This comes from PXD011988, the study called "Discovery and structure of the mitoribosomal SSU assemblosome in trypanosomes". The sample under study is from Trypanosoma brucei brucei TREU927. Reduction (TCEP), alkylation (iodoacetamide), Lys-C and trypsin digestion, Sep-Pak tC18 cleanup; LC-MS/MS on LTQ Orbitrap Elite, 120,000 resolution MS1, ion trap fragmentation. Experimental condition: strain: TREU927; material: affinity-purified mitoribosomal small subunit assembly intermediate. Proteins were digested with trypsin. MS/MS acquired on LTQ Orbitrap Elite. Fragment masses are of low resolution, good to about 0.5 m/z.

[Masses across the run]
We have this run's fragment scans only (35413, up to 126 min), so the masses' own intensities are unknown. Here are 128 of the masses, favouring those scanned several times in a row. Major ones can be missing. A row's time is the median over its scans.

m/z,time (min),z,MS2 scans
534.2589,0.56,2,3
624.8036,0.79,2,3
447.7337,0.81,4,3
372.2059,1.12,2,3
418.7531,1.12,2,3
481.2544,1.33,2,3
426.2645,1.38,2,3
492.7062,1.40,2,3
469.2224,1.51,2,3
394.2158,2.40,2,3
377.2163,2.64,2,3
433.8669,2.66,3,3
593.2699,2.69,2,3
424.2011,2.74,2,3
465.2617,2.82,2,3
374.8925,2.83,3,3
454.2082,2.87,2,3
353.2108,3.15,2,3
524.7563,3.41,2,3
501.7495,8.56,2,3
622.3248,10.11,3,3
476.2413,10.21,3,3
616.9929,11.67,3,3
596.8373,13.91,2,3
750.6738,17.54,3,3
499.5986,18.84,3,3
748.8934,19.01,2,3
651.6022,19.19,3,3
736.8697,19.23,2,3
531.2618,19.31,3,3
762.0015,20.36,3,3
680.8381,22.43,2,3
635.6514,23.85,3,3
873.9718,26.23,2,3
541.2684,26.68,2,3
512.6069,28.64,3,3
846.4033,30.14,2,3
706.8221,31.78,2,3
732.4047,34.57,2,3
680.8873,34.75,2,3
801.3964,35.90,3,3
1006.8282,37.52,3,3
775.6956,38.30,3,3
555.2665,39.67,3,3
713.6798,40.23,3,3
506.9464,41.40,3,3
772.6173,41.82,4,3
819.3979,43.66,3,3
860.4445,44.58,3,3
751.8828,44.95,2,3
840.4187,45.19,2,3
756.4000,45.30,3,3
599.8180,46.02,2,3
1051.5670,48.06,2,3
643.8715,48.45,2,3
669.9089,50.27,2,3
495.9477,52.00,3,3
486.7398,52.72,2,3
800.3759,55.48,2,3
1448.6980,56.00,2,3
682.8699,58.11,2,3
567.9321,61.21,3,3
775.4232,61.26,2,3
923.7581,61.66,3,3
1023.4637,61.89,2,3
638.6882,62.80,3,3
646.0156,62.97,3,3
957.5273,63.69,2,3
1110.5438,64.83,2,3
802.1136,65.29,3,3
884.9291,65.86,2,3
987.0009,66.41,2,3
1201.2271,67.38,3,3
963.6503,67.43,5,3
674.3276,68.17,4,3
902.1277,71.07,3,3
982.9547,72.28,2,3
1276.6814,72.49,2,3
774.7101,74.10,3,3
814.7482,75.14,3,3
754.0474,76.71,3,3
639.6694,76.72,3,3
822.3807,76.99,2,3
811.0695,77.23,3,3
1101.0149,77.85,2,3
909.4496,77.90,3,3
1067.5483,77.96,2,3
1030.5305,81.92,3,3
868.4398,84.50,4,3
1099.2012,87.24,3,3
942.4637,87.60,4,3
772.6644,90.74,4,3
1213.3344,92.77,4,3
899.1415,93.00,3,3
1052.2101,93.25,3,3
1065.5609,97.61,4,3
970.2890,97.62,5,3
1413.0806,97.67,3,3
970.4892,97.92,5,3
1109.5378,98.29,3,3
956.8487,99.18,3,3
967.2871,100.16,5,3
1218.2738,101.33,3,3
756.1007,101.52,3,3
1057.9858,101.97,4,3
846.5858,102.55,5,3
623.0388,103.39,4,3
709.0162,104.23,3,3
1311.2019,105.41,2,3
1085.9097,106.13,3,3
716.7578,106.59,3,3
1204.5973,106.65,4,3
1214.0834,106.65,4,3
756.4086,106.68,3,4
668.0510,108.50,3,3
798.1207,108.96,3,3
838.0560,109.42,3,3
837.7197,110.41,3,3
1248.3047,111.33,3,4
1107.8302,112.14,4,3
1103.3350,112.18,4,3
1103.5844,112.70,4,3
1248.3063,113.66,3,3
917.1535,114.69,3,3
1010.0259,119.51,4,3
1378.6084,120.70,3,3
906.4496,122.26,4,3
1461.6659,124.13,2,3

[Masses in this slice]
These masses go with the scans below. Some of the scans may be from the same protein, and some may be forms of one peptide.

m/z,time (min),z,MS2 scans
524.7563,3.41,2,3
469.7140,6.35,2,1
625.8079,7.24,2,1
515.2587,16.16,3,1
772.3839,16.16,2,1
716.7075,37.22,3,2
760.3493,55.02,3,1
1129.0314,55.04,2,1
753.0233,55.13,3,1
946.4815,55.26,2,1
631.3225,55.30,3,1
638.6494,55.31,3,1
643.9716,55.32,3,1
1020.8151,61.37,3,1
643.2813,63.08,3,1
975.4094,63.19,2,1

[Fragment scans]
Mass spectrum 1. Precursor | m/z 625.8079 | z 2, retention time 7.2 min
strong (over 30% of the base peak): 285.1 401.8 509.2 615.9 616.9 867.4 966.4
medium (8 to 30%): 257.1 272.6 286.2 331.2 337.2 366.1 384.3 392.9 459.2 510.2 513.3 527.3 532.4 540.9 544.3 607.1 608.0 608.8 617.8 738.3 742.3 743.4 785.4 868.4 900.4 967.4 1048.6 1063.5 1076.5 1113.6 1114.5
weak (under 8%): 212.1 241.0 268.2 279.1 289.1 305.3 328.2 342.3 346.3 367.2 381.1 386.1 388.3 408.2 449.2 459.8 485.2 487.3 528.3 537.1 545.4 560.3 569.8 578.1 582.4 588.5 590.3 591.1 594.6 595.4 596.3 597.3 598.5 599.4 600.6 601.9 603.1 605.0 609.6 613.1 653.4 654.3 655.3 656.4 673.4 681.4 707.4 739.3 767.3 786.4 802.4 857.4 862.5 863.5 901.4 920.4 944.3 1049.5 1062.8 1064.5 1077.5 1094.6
Best hit: AVYDEEGRGVR
Chance of being right: 99%
Fragment ions: 331.2 = y3 | 487.3 = y4 | 544.3 = y5 | 272.6 = y5²⁺ | 673.4 = y6 | 337.2 = y6²⁺ | 802.4 = y7 | 401.8 = y7²⁺ | 459.2 = y8²⁺ | 540.9 = y9²⁺ | 449.2 = b4 | 578.1 = b5 | 920.4 = b8 | 1076.5 = b10 | 257.1 = y2-NH3 | 527.3 = y5-NH3 | 656.4 = y6-NH3 | 785.4 = y7-NH3 | 392.9 = y7-H2O²⁺ | 900.4 = y8-NH3 | 1063.5 = y9-NH3 | 560.3 = b5-H2O | 616.9 = precursor-H2O²⁺ | 528.3 = y5-NH3 13C | 545.4 = y5 13C | 786.4 = y7-NH3 13C | 901.4 = y8-NH3 13C | 1064.5 = y9-NH3 13C | 1077.5 = b10 13C

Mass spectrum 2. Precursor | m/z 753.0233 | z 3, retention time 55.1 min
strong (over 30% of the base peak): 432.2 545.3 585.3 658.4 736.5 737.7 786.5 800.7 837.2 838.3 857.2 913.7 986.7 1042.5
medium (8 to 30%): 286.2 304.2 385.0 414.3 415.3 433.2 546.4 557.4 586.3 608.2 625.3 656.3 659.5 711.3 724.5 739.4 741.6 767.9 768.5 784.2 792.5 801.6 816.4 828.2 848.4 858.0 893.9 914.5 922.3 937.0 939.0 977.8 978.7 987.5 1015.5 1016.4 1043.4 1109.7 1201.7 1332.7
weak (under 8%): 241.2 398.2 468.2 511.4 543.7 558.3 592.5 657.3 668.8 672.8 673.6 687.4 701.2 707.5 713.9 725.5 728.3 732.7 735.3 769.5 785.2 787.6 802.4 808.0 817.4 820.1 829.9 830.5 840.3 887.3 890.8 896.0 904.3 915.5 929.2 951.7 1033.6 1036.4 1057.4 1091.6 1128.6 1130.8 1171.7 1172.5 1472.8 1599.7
Best hit: DAVEGIAQEEENDAQLLQER
Chance of being right: 99%
Fragment ions: 304.2 = y2 | 432.2 = y3 | 545.3 = y4 | 658.4 = y5 | 786.5 = y6 | 608.2 = y10²⁺ | 672.8 = y11²⁺ | 837.2 = y14²⁺ | 893.9 = y15²⁺ | 922.3 = y16²⁺ | 986.7 = y17²⁺ | 286.2 = b3 | 415.3 = b4 | 585.3 = b6 | 656.3 = b7 | 1042.5 = b10 | 736.5 = b14²⁺ | 1599.7 = b15 | 800.7 = b15²⁺ | 857.2 = b16²⁺ | 913.7 = b17²⁺ | 414.3 = y3-H2O | 768.5 = y6-H2O | 792.5 = y13-H2O²⁺ | 977.8 = b18²⁺ or y17-H2O²⁺ | 433.2 = y3 13C | 546.4 = y4 13C | 659.5 = y5 13C | 787.6 = y6 13C | 1043.4 = b10 13C

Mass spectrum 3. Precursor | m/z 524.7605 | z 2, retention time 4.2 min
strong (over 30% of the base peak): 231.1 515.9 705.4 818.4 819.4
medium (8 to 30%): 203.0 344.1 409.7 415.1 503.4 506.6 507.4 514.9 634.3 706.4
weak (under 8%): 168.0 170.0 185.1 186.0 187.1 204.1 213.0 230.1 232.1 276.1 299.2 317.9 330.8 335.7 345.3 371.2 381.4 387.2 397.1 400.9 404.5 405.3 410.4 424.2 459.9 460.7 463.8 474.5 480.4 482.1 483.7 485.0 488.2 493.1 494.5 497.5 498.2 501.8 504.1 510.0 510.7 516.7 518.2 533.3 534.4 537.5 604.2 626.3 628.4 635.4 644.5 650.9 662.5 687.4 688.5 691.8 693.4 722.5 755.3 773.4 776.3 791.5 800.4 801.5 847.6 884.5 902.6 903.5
Best hit: TEIATQEEK
Chance of being right: 99%
Fragment ions: 276.1 = y2 | 533.3 = y4 | 634.3 = y5 | 705.4 = y6 | 818.4 = y7 | 409.7 = y7²⁺ | 231.1 = b2 | 344.1 = b3 | 415.1 = b4 | 773.4 = b7 | 687.4 = y6-H2O | 800.4 = y7-H2O | 397.1 = b4-H2O | 498.2 = b5-H2O | 203.0 = a2 | 515.9 = precursor-H2O²⁺ | 534.4 = y4 13C | 635.4 = y5 13C | 706.4 = y6 13C | 819.4 = y7 13C

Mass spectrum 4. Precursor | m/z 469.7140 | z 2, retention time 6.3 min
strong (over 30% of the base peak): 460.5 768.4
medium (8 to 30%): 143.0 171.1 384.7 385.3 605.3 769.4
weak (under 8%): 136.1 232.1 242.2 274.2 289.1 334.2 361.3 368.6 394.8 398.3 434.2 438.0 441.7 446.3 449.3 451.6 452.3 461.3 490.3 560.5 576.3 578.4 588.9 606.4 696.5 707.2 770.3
Compared with scan 1, the neutral mass is about 312.19 Da lighter. Recurring here: scan 1's b4 and b5. Moved by the same mass, divided by the ion's charge: scan 1's y6 to 361.3 (y3 here), y7 to 490.3 (y4 here), y9²⁺ to 384.7 (y6²⁺ here).
Best hit: AVYDEEGR
Chance of being right: 99%
Fragment ions: 361.3 = y3 | 490.3 = y4 | 605.3 = y5 | 768.4 = y6 | 384.7 = y6²⁺ | 434.2 = y7²⁺ | 171.1 = b2 | 334.2 = b3 | 449.3 = b4 | 578.4 = b5 | 143.0 = a2 | 460.5 = precursor-H2O²⁺ | 606.4 = y5 13C | 769.4 = y6 13C

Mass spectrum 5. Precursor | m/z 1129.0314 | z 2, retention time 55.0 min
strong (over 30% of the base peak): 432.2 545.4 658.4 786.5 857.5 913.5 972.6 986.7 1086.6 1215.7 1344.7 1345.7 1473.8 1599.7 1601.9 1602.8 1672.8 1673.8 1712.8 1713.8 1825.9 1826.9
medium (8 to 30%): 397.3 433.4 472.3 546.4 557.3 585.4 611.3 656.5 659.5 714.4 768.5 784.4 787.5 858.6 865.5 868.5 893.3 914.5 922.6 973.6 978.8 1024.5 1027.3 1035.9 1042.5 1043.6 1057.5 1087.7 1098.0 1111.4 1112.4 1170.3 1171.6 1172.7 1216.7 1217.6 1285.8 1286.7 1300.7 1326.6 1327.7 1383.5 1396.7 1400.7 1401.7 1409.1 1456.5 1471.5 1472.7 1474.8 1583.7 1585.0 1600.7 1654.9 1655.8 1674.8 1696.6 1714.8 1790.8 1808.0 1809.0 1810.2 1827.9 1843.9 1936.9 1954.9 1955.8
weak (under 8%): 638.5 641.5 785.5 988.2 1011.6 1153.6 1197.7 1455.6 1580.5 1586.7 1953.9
Same neutral mass as scan 2, in a different charge state and at about the same time. The peaks in common include that scan's b7, b10, b15, y3, y4, y5, y6 and y17²⁺.
Best hit: DAVEGIAQEEENDAQLLQER
Chance of being right: 99%
Fragment ions: 432.2 = y3 | 545.4 = y4 | 658.4 = y5 | 786.5 = y6 | 857.5 = y7 | 972.6 = y8 | 1086.6 = y9 | 1215.7 = y10 | 1344.7 = y11 | 1473.8 = y12 | 1601.9 = y13 | 1672.8 = y14 | 986.7 = y17²⁺ | 472.3 = b5 | 585.4 = b6 | 656.5 = b7 | 784.4 = b8 | 913.5 = b9 | 1042.5 = b10 | 1171.6 = b11 | 1400.7 = b13 | 1471.5 = b14 | 1599.7 = b15 | 1712.8 = b16 | 1825.9 = b17 | 1953.9 = b18 | 641.5 = y5-NH3 | 768.5 = y6-H2O | 1197.7 = y10-H2O | 1455.6 = y12-H2O | 1654.9 = y14-H2O | 397.3 = b4-H2O | 638.5 = b7-H2O | 1024.5 = b10-H2O | 1153.6 = b11-H2O | 1383.5 = b13-NH3 | 1808.0 = b17-H2O | 1809.0 = b17-NH3 | 1936.9 = b18-NH3 | 557.3 = a6 | 433.4 = y3 13C | 546.4 = y4 13C | 659.5 = y5 13C | 787.5 = y6 13C | 858.6 = y7 13C | 914.5 = b9 13C | 973.6 = y8 13C | 1087.7 = y9 13C | 1172.7 = b11 13C | 1216.7 = y10 13C | 1345.7 = y11 13C | 1401.7 = b13 13C | 1472.7 = b14 13C | 1474.8 = y12 13C | 1600.7 = b15 13C | 1602.8 = y13 13C | 1673.8 = y14 13C | 1713.8 = b16 13C | 1826.9 = b17 13C

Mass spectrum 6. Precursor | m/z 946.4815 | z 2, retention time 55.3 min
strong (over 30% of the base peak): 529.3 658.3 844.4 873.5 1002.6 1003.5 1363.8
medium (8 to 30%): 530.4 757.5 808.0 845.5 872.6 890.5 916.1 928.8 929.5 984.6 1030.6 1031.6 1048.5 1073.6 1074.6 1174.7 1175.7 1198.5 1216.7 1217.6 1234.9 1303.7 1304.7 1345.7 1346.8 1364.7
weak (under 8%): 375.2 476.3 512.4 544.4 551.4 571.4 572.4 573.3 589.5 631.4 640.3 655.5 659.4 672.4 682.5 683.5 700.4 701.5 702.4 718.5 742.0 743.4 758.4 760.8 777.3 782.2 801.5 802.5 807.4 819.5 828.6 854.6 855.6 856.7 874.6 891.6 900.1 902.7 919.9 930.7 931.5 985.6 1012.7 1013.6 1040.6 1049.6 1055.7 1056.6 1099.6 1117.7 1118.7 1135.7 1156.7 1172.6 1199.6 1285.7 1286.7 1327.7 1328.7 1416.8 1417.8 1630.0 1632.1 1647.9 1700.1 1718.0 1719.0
Best hit: LFNTLETAGTSVEPWAR
Chance of being right: 99%
Fragment ions: 529.3 = y4 | 658.3 = y5 | 757.5 = y6 | 844.4 = y7 | 1002.6 = y9 | 1073.6 = y10 | 1174.7 = y11 | 1303.7 = y12 | 1416.8 = y13 | 375.2 = b3 | 476.3 = b4 | 589.5 = b5 | 718.5 = b6 | 819.5 = b7 | 890.5 = b8 | 1048.5 = b10 | 1135.7 = b11 | 1363.8 = b13 | 1718.0 = b16 | 512.4 = y4-NH3 | 640.3 = y5-H2O | 1055.7 = y10-H2O | 1156.7 = y11-H2O | 1285.7 = y12-H2O | 571.4 = b5-H2O | 700.4 = b6-H2O | 801.5 = b7-H2O | 802.5 = b7-NH3 | 872.6 = b8-H2O | 873.5 = b8-NH3 | 1030.6 = b10-H2O | 1117.7 = b11-H2O | 1216.7 = b12-H2O | 1345.7 = b13-H2O | 530.4 = y4 13C | 659.4 = y5 13C | 758.4 = y6 13C | 845.5 = y7 13C | 874.6 = b8-NH3 13C | 891.6 = b8 13C | 1003.5 = y9 13C | 1049.6 = b10 13C | 1074.6 = y10 13C | 1175.7 = y11 13C | 1304.7 = y12 13C | 1346.8 = b13-H2O 13C | 1364.7 = b13 13C | 1417.8 = y13 13C | 1719.0 = b16 13C

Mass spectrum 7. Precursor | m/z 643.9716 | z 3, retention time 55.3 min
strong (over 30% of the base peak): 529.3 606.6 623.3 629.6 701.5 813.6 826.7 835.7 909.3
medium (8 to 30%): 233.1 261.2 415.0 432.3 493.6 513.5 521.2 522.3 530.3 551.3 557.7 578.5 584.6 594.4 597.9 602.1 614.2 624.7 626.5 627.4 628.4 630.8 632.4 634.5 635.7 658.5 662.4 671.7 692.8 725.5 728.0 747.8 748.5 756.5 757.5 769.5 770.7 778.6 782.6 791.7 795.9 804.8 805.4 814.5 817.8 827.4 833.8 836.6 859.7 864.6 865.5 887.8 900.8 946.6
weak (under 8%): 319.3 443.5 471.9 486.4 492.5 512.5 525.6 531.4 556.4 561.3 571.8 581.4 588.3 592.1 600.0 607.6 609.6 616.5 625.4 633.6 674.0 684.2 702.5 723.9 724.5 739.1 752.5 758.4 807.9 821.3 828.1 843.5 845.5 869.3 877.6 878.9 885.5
Best hit: LFNTLETAGTSVEPWAR + a calcium ion in place of two protons (+37.947 Da) (site open)
Chance of being right: 90%
Fragment ions: 432.3 = y3 | 529.3 = y4 | 658.5 = y5 | 728.0 = y13²⁺ | 778.6 = y14²⁺ | 835.7 = y15²⁺ | 909.3 = y16²⁺ | 261.2 = b2 | 701.5 = b13²⁺ | 233.1 = a2 | 530.3 = y4 13C

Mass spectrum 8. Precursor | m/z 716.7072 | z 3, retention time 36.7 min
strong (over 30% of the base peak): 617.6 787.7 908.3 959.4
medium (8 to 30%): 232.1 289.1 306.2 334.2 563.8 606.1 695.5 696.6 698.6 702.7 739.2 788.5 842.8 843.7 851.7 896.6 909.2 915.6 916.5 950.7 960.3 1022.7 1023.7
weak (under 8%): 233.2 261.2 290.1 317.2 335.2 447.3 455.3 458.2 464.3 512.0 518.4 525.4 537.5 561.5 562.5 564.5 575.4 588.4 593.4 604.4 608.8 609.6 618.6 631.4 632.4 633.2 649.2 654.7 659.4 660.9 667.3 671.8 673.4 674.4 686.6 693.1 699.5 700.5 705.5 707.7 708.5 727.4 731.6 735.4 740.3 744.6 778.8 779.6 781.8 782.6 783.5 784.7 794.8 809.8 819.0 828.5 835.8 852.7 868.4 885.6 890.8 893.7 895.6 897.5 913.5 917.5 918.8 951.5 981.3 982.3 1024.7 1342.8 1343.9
Best hit: WFIQPGRHPNPSGLTLN[+0.9840]GR
Chance of being right: 98%
Fragment ions: 232.1 = y2 | 561.5 = y5 | 915.6 = y9 | 632.4 = y12²⁺ | 739.2 = y14²⁺ | 787.7 = y15²⁺ | 851.7 = y16²⁺ | 908.3 = y17²⁺ | 606.1 = y17³⁺ | 334.2 = b2 | 447.3 = b3 | 575.4 = b4 | 885.6 = b7 | 1022.7 = b8 | 617.6 = b10²⁺ | 959.4 = b17²⁺ | 306.2 = a2 | 563.8 = y11²⁺ or b15³⁺ | 842.8 = y16-H2O²⁺ or y16-NH3²⁺ | 916.5 = y9 13C | 1023.7 = b8 13C

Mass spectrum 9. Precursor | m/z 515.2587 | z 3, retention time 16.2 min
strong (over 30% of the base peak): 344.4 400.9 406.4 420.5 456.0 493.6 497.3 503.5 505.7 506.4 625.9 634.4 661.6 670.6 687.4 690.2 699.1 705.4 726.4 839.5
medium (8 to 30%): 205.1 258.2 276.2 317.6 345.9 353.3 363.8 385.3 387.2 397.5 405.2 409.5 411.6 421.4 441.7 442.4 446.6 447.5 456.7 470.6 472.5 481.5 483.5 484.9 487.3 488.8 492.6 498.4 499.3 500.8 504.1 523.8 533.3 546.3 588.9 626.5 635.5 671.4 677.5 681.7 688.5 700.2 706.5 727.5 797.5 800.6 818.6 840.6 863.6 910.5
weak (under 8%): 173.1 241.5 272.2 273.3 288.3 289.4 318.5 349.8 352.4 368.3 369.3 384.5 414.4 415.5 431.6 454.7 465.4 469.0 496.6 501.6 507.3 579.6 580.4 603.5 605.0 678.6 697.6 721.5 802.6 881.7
Against scan 3, the neutral mass is about 495.25 Da heavier. Shared peaks include that scan's y2, y4, y5 and y6. Shifted by that mass: scan 3's b2 to 726.4 (b6 here), b3 to 839.5 (b7 here), b4 to 910.5 (b8 here).
Best hit: FGYKTEIATQEEK
Chance of being right: 99%
Fragment ions: 276.2 = y2 | 405.2 = y3 | 533.3 = y4 | 634.4 = y5 | 705.4 = y6 | 353.3 = y6²⁺ | 588.9 = y10²⁺ | 670.6 = y11²⁺ | 699.1 = y12²⁺ | 205.1 = b2 | 368.3 = b3 | 726.4 = b6 | 363.8 = b6²⁺ | 839.5 = b7 | 420.5 = b7²⁺ | 910.5 = b8 | 456.0 = b8²⁺ | 506.4 = b9²⁺ | 258.2 = y2-H2O | 497.3 = b9-H2O²⁺ | 625.9 = b11-H2O²⁺ | 635.5 = y5 13C | 706.5 = y6 13C | 727.5 = b6 13C | 840.6 = b7 13C

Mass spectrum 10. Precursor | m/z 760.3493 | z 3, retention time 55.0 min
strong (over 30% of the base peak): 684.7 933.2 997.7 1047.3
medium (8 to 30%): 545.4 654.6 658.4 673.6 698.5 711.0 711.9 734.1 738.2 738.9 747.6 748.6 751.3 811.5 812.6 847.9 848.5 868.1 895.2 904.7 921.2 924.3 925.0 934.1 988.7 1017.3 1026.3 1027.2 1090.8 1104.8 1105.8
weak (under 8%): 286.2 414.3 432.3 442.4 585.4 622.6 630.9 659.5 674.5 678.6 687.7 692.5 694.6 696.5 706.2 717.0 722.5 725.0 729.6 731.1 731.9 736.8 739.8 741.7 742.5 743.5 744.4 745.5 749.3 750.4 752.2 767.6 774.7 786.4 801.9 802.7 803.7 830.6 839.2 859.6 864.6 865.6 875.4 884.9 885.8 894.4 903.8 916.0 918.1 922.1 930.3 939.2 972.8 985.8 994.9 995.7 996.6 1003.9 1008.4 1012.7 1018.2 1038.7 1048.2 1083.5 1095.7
Relative to scan 5, this peptide measures about 21.98 Da heavier. The peaks in common include scan 5's b6, y3, y4, y5 and y6. Moved by the same mass, divided by the ion's charge: that scan's y17²⁺ to 997.7.
Best hit: DAVEGIAQEEENDAQLLQER + a sodium ion in place of a proton (+21.982 Da) (site open)
Chance of being right: 90%
Fragment ions: 432.3 = y3 | 545.4 = y4 | 658.4 = y5 | 786.4 = y6 | 748.6 = y12²⁺ | 812.6 = y13²⁺ | 847.9 = y14²⁺ | 904.7 = y15²⁺ | 933.2 = y16²⁺ | 997.7 = y17²⁺ | 1047.3 = y18²⁺ | 585.4 = b6 | 654.6 = b12²⁺ | 747.6 = b14²⁺ | 811.5 = b15²⁺ | 868.1 = b16²⁺ | 988.7 = b18²⁺ or y17-H2O²⁺ | 659.5 = y5 13C

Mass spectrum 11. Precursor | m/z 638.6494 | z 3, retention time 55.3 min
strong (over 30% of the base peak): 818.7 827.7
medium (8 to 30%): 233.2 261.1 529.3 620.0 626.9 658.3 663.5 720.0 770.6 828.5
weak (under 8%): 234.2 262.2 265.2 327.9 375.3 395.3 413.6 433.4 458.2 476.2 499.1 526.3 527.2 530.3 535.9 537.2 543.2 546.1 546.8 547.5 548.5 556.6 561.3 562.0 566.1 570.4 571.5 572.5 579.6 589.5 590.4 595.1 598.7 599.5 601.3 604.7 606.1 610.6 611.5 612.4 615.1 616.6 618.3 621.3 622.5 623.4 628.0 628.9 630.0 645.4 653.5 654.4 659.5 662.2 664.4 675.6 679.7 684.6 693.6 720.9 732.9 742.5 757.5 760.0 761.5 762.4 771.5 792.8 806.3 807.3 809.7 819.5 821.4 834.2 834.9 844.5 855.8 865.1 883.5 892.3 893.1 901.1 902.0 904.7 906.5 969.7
Best hit: no reliable match

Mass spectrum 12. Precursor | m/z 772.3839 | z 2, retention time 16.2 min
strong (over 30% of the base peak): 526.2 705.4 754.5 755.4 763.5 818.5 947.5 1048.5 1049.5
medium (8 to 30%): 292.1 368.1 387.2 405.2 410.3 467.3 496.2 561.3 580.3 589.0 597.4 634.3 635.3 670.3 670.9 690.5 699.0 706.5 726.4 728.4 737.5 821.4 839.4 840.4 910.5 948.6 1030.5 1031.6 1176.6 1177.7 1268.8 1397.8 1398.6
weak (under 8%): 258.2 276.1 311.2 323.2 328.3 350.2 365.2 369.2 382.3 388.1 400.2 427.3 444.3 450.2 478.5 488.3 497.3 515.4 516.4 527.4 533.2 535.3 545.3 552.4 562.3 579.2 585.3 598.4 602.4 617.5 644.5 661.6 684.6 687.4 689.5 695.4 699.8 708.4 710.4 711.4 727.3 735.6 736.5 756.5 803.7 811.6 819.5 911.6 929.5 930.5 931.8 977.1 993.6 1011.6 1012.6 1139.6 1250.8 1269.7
The same neutral mass as scan 9, in a different charge state and at about the same time. Recurring here: scan 9's y2, y3, y4, y5, y6, y10²⁺, y11²⁺ and y12²⁺.
Best hit: FGYKTEIATQEEK
Chance of being right: 99%
Fragment ions: 276.1 = y2 | 405.2 = y3 | 533.2 = y4 | 634.3 = y5 | 705.4 = y6 | 818.5 = y7 | 947.5 = y8 | 1048.5 = y9 | 1176.6 = y10 | 589.0 = y10²⁺ | 670.3 = y11²⁺ | 699.0 = y12²⁺ | 368.1 = b3 | 496.2 = b4 | 597.4 = b5 | 726.4 = b6 | 839.4 = b7 | 910.5 = b8 | 1011.6 = b9 | 1139.6 = b10 | 1397.8 = b12 | 258.2 = y2-H2O | 387.2 = y3-H2O | 687.4 = y6-H2O | 929.5 = y8-H2O | 1030.5 = y9-H2O | 350.2 = b3-H2O | 580.3 = b5-NH3 | 708.4 = b6-H2O | 821.4 = b7-H2O | 993.6 = b9-H2O | 763.5 = precursor-H2O²⁺ | 369.2 = b3 13C | 497.3 = b4 13C | 598.4 = b5 13C | 635.3 = y5 13C | 706.5 = y6 13C | 727.3 = b6 13C | 819.5 = y7 13C | 840.4 = b7 13C | 911.6 = b8 13C | 948.6 = y8 13C | 1031.6 = y9-H2O 13C | 1049.5 = y9 13C | 1177.7 = y10 13C | 1398.6 = b12 13C

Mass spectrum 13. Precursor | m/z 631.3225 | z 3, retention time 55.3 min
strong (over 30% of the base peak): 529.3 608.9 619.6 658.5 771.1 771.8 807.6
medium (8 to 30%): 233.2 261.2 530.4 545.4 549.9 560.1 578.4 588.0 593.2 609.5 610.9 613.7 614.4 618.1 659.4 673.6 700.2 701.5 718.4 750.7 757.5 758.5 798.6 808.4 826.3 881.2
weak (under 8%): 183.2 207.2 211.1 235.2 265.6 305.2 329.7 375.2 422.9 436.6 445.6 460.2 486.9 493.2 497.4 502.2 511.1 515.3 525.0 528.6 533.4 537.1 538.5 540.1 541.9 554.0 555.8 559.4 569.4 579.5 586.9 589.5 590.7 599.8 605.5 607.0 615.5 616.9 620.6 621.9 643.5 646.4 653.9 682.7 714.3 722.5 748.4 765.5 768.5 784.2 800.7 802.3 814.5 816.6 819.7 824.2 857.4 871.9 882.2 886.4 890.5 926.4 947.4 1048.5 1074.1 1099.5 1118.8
The same neutral mass as scan 6, in a different charge state and at about the same time. Shared peaks include scan 6's b3, b5, b6, b8, b10, y4, y5 and y6.
Best hit: LFNTLETAGTSVEPWAR
Chance of being right: 99%
Fragment ions: 529.3 = y4 | 658.5 = y5 | 757.5 = y6 | 588.0 = y11²⁺ | 261.2 = b2 | 375.2 = b3 | 589.5 = b5 | 718.4 = b6 | 890.5 = b8 | 1048.5 = b10 | 618.1 = b12²⁺ | 807.6 = y15-H2O²⁺ | 608.9 = b12-H2O²⁺ | 673.6 = b13-H2O²⁺ | 233.2 = a2 | 530.4 = y4 13C | 659.4 = y5 13C | 758.5 = y6 13C

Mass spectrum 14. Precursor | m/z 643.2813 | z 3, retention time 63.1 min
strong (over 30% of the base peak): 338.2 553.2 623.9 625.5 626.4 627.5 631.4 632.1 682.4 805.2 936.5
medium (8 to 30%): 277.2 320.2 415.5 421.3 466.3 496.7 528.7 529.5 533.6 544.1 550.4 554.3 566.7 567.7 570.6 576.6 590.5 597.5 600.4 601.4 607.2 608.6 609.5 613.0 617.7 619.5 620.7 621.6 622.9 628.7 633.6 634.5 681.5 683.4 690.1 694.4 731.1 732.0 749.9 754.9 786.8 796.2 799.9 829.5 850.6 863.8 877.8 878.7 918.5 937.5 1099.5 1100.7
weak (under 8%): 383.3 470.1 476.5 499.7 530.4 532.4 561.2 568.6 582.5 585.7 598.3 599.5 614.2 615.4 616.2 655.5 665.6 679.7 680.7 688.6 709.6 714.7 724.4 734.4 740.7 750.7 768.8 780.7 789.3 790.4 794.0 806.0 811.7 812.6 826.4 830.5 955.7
Best hit: DGFTEGSLEYFESQYR
Chance of being right: 99%
Fragment ions: 338.2 = y2 | 466.3 = y3 | 553.2 = y4 | 277.2 = y4²⁺ | 682.4 = y5 | 829.5 = y6 | 415.5 = y6²⁺ | 690.1 = y11²⁺ | 805.2 = y13²⁺ | 320.2 = b3 | 421.3 = b4 | 607.2 = b6 | 694.4 = b7 | 936.5 = b9 | 1099.5 = b10 | 623.9 = b11²⁺ | 732.0 = b13²⁺ | 532.4 = b5-H2O | 918.5 = b9-H2O | 550.4 = b10²⁺ or b5 | 796.2 = b14²⁺ or y13-H2O²⁺ | 554.3 = y4 13C | 683.4 = y5 13C | 830.5 = y6 13C | 937.5 = b9 13C | 1100.7 = b10 13C

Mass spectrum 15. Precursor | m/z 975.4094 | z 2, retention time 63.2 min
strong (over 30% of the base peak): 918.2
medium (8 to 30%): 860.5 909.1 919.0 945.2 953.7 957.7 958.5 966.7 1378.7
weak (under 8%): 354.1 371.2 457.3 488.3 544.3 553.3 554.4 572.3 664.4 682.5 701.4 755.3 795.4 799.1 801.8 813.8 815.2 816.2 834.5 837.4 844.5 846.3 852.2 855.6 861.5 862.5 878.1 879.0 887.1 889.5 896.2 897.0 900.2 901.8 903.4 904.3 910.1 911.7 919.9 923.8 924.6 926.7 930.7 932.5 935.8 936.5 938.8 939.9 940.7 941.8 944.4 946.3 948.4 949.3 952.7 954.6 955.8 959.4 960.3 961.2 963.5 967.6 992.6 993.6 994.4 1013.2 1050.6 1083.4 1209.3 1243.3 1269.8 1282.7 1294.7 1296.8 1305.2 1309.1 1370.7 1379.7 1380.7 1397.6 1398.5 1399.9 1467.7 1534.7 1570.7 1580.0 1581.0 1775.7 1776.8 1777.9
Best hit: DGFTEGSLEYFESQYR with a sodium ion in place of a proton (+21.982 Da) (unlocalised)
Chance of being right: 90%
Fragment ions: 553.3 = y4 | 992.6 = y7 | 1378.7 = y11 | 889.5 = y14²⁺ | 918.2 = y15²⁺ | 572.3 = b5 | 958.5 = b9 | 1397.6 = b12 | 1775.7 = b15 | 909.1 = y15-H2O²⁺ | 966.7 = precursor-H2O²⁺ | 959.4 = b9 13C | 993.6 = y7 13C | 1398.5 = b12 13C | 1776.8 = b15 13C

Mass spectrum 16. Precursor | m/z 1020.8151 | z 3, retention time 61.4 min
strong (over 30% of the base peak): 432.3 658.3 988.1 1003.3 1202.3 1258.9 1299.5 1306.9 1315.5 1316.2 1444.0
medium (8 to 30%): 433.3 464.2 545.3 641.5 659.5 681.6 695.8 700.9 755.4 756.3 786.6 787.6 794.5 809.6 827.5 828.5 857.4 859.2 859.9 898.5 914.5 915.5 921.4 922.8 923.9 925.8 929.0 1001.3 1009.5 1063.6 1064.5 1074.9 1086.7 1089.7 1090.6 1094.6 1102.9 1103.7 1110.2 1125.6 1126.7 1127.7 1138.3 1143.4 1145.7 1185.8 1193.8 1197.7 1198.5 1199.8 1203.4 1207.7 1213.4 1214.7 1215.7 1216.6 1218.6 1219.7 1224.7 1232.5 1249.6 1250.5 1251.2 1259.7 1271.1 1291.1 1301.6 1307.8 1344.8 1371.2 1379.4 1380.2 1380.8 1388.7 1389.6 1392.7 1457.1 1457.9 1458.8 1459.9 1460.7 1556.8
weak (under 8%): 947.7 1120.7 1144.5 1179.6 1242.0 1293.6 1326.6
Compared with scan 5, this peptide measures about 803.38 Da heavier. Shared peaks include scan 5's y3, y4, y5, y6, y7, y9 and y11. Shifted by that mass: that scan's b6 to 1388.7 (b12 here).
Best hit: NYWPSRDAVEGIAQEEENDAQLLQER
Chance of being right: 99%
Fragment ions: 432.3 = y3 | 545.3 = y4 | 658.3 = y5 | 786.6 = y6 | 857.4 = y7 | 1086.7 = y9 | 1344.8 = y11 | 1299.5 = y23²⁺ | 464.2 = b3 | 1089.7 = b9 | 1218.6 = b10 | 1388.7 = b12 | 794.5 = b14²⁺ | 859.2 = b15²⁺ | 988.1 = b17²⁺ | 1102.9 = b19²⁺ | 1138.3 = b20²⁺ | 1202.3 = b21²⁺ | 1258.9 = b22²⁺ | 1315.5 = b23²⁺ | 1379.4 = b24²⁺ | 1444.0 = b25²⁺ | 1326.6 = y11-H2O | 433.3 = y3 13C | 659.5 = y5 13C | 1090.6 = b9 13C | 1389.6 = b12 13C

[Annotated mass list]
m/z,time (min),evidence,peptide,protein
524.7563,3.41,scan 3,TEIATQEEK,Enoyl-CoA hydratase/isomerase domain-containing protein (Q383R4)
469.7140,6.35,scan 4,AVYDEEGR,Enoyl-CoA hydratase/isomerase domain-containing protein (Q383R4)
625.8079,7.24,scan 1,AVYDEEGRGVR,Enoyl-CoA hydratase/isomerase domain-containing protein (Q383R4)
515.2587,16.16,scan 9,FGYKTEIATQEEK,Enoyl-CoA hydratase/isomerase domain-containing protein (Q383R4)
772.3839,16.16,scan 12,FGYKTEIATQEEK,Enoyl-CoA hydratase/isomerase domain-containing protein (Q383R4)
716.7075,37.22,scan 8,WFIQPGRHPNPSGLTLN[+0.9840]GR,Enoyl-CoA hydratase/isomerase domain-containing protein (Q383R4)
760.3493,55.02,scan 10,DAVEGIAQEEENDAQLLQER with a sodium ion in place of a proton (+21.982 Da); the site is not settled,Enoyl-CoA hydratase/isomerase domain-containing protein (Q383R4)
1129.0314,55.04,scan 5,DAVEGIAQEEENDAQLLQER,Enoyl-CoA hydratase/isomerase domain-containing protein (Q383R4)
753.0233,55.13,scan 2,DAVEGIAQEEENDAQLLQER,Enoyl-CoA hydratase/isomerase domain-containing protein (Q383R4)
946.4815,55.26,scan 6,LFNTLETAGTSVEPWAR,Enoyl-CoA hydratase/isomerase domain-containing protein (Q383R4)
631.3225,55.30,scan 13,LFNTLETAGTSVEPWAR,Enoyl-CoA hydratase/isomerase domain-containing protein (Q383R4)
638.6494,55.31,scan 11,unknown,-
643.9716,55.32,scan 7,LFNTLETAGTSVEPWAR with a calcium ion in place of two protons (+37.947 Da); the site is not settled,Enoyl-CoA hydratase/isomerase domain-containing protein (Q383R4)
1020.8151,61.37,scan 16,NYWPSRDAVEGIAQEEENDAQLLQER,Enoyl-CoA hydratase/isomerase domain-containing protein (Q383R4)
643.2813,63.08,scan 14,DGFTEGSLEYFESQYR,Enoyl-CoA hydratase/isomerase domain-containing protein (Q383R4)
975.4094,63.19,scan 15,DGFTEGSLEYFESQYR with a sodium ion in place of a proton (+21.982 Da) (unlocalised),Enoyl-CoA hydratase/isomerase domain-containing protein (Q383R4)

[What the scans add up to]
- Scans 1, 2, 3, 4, 5, 6, 7, 8, 9, 10, 12, 13, 14, 15 and 16: 9 peptides of Enoyl-CoA hydratase/isomerase domain-containing protein (Tb11.01.1910, Q383R4). These scans cover residues 1015-1030, 1035-1088, 1099-1111 and 1120-1138 of its 1211 residues.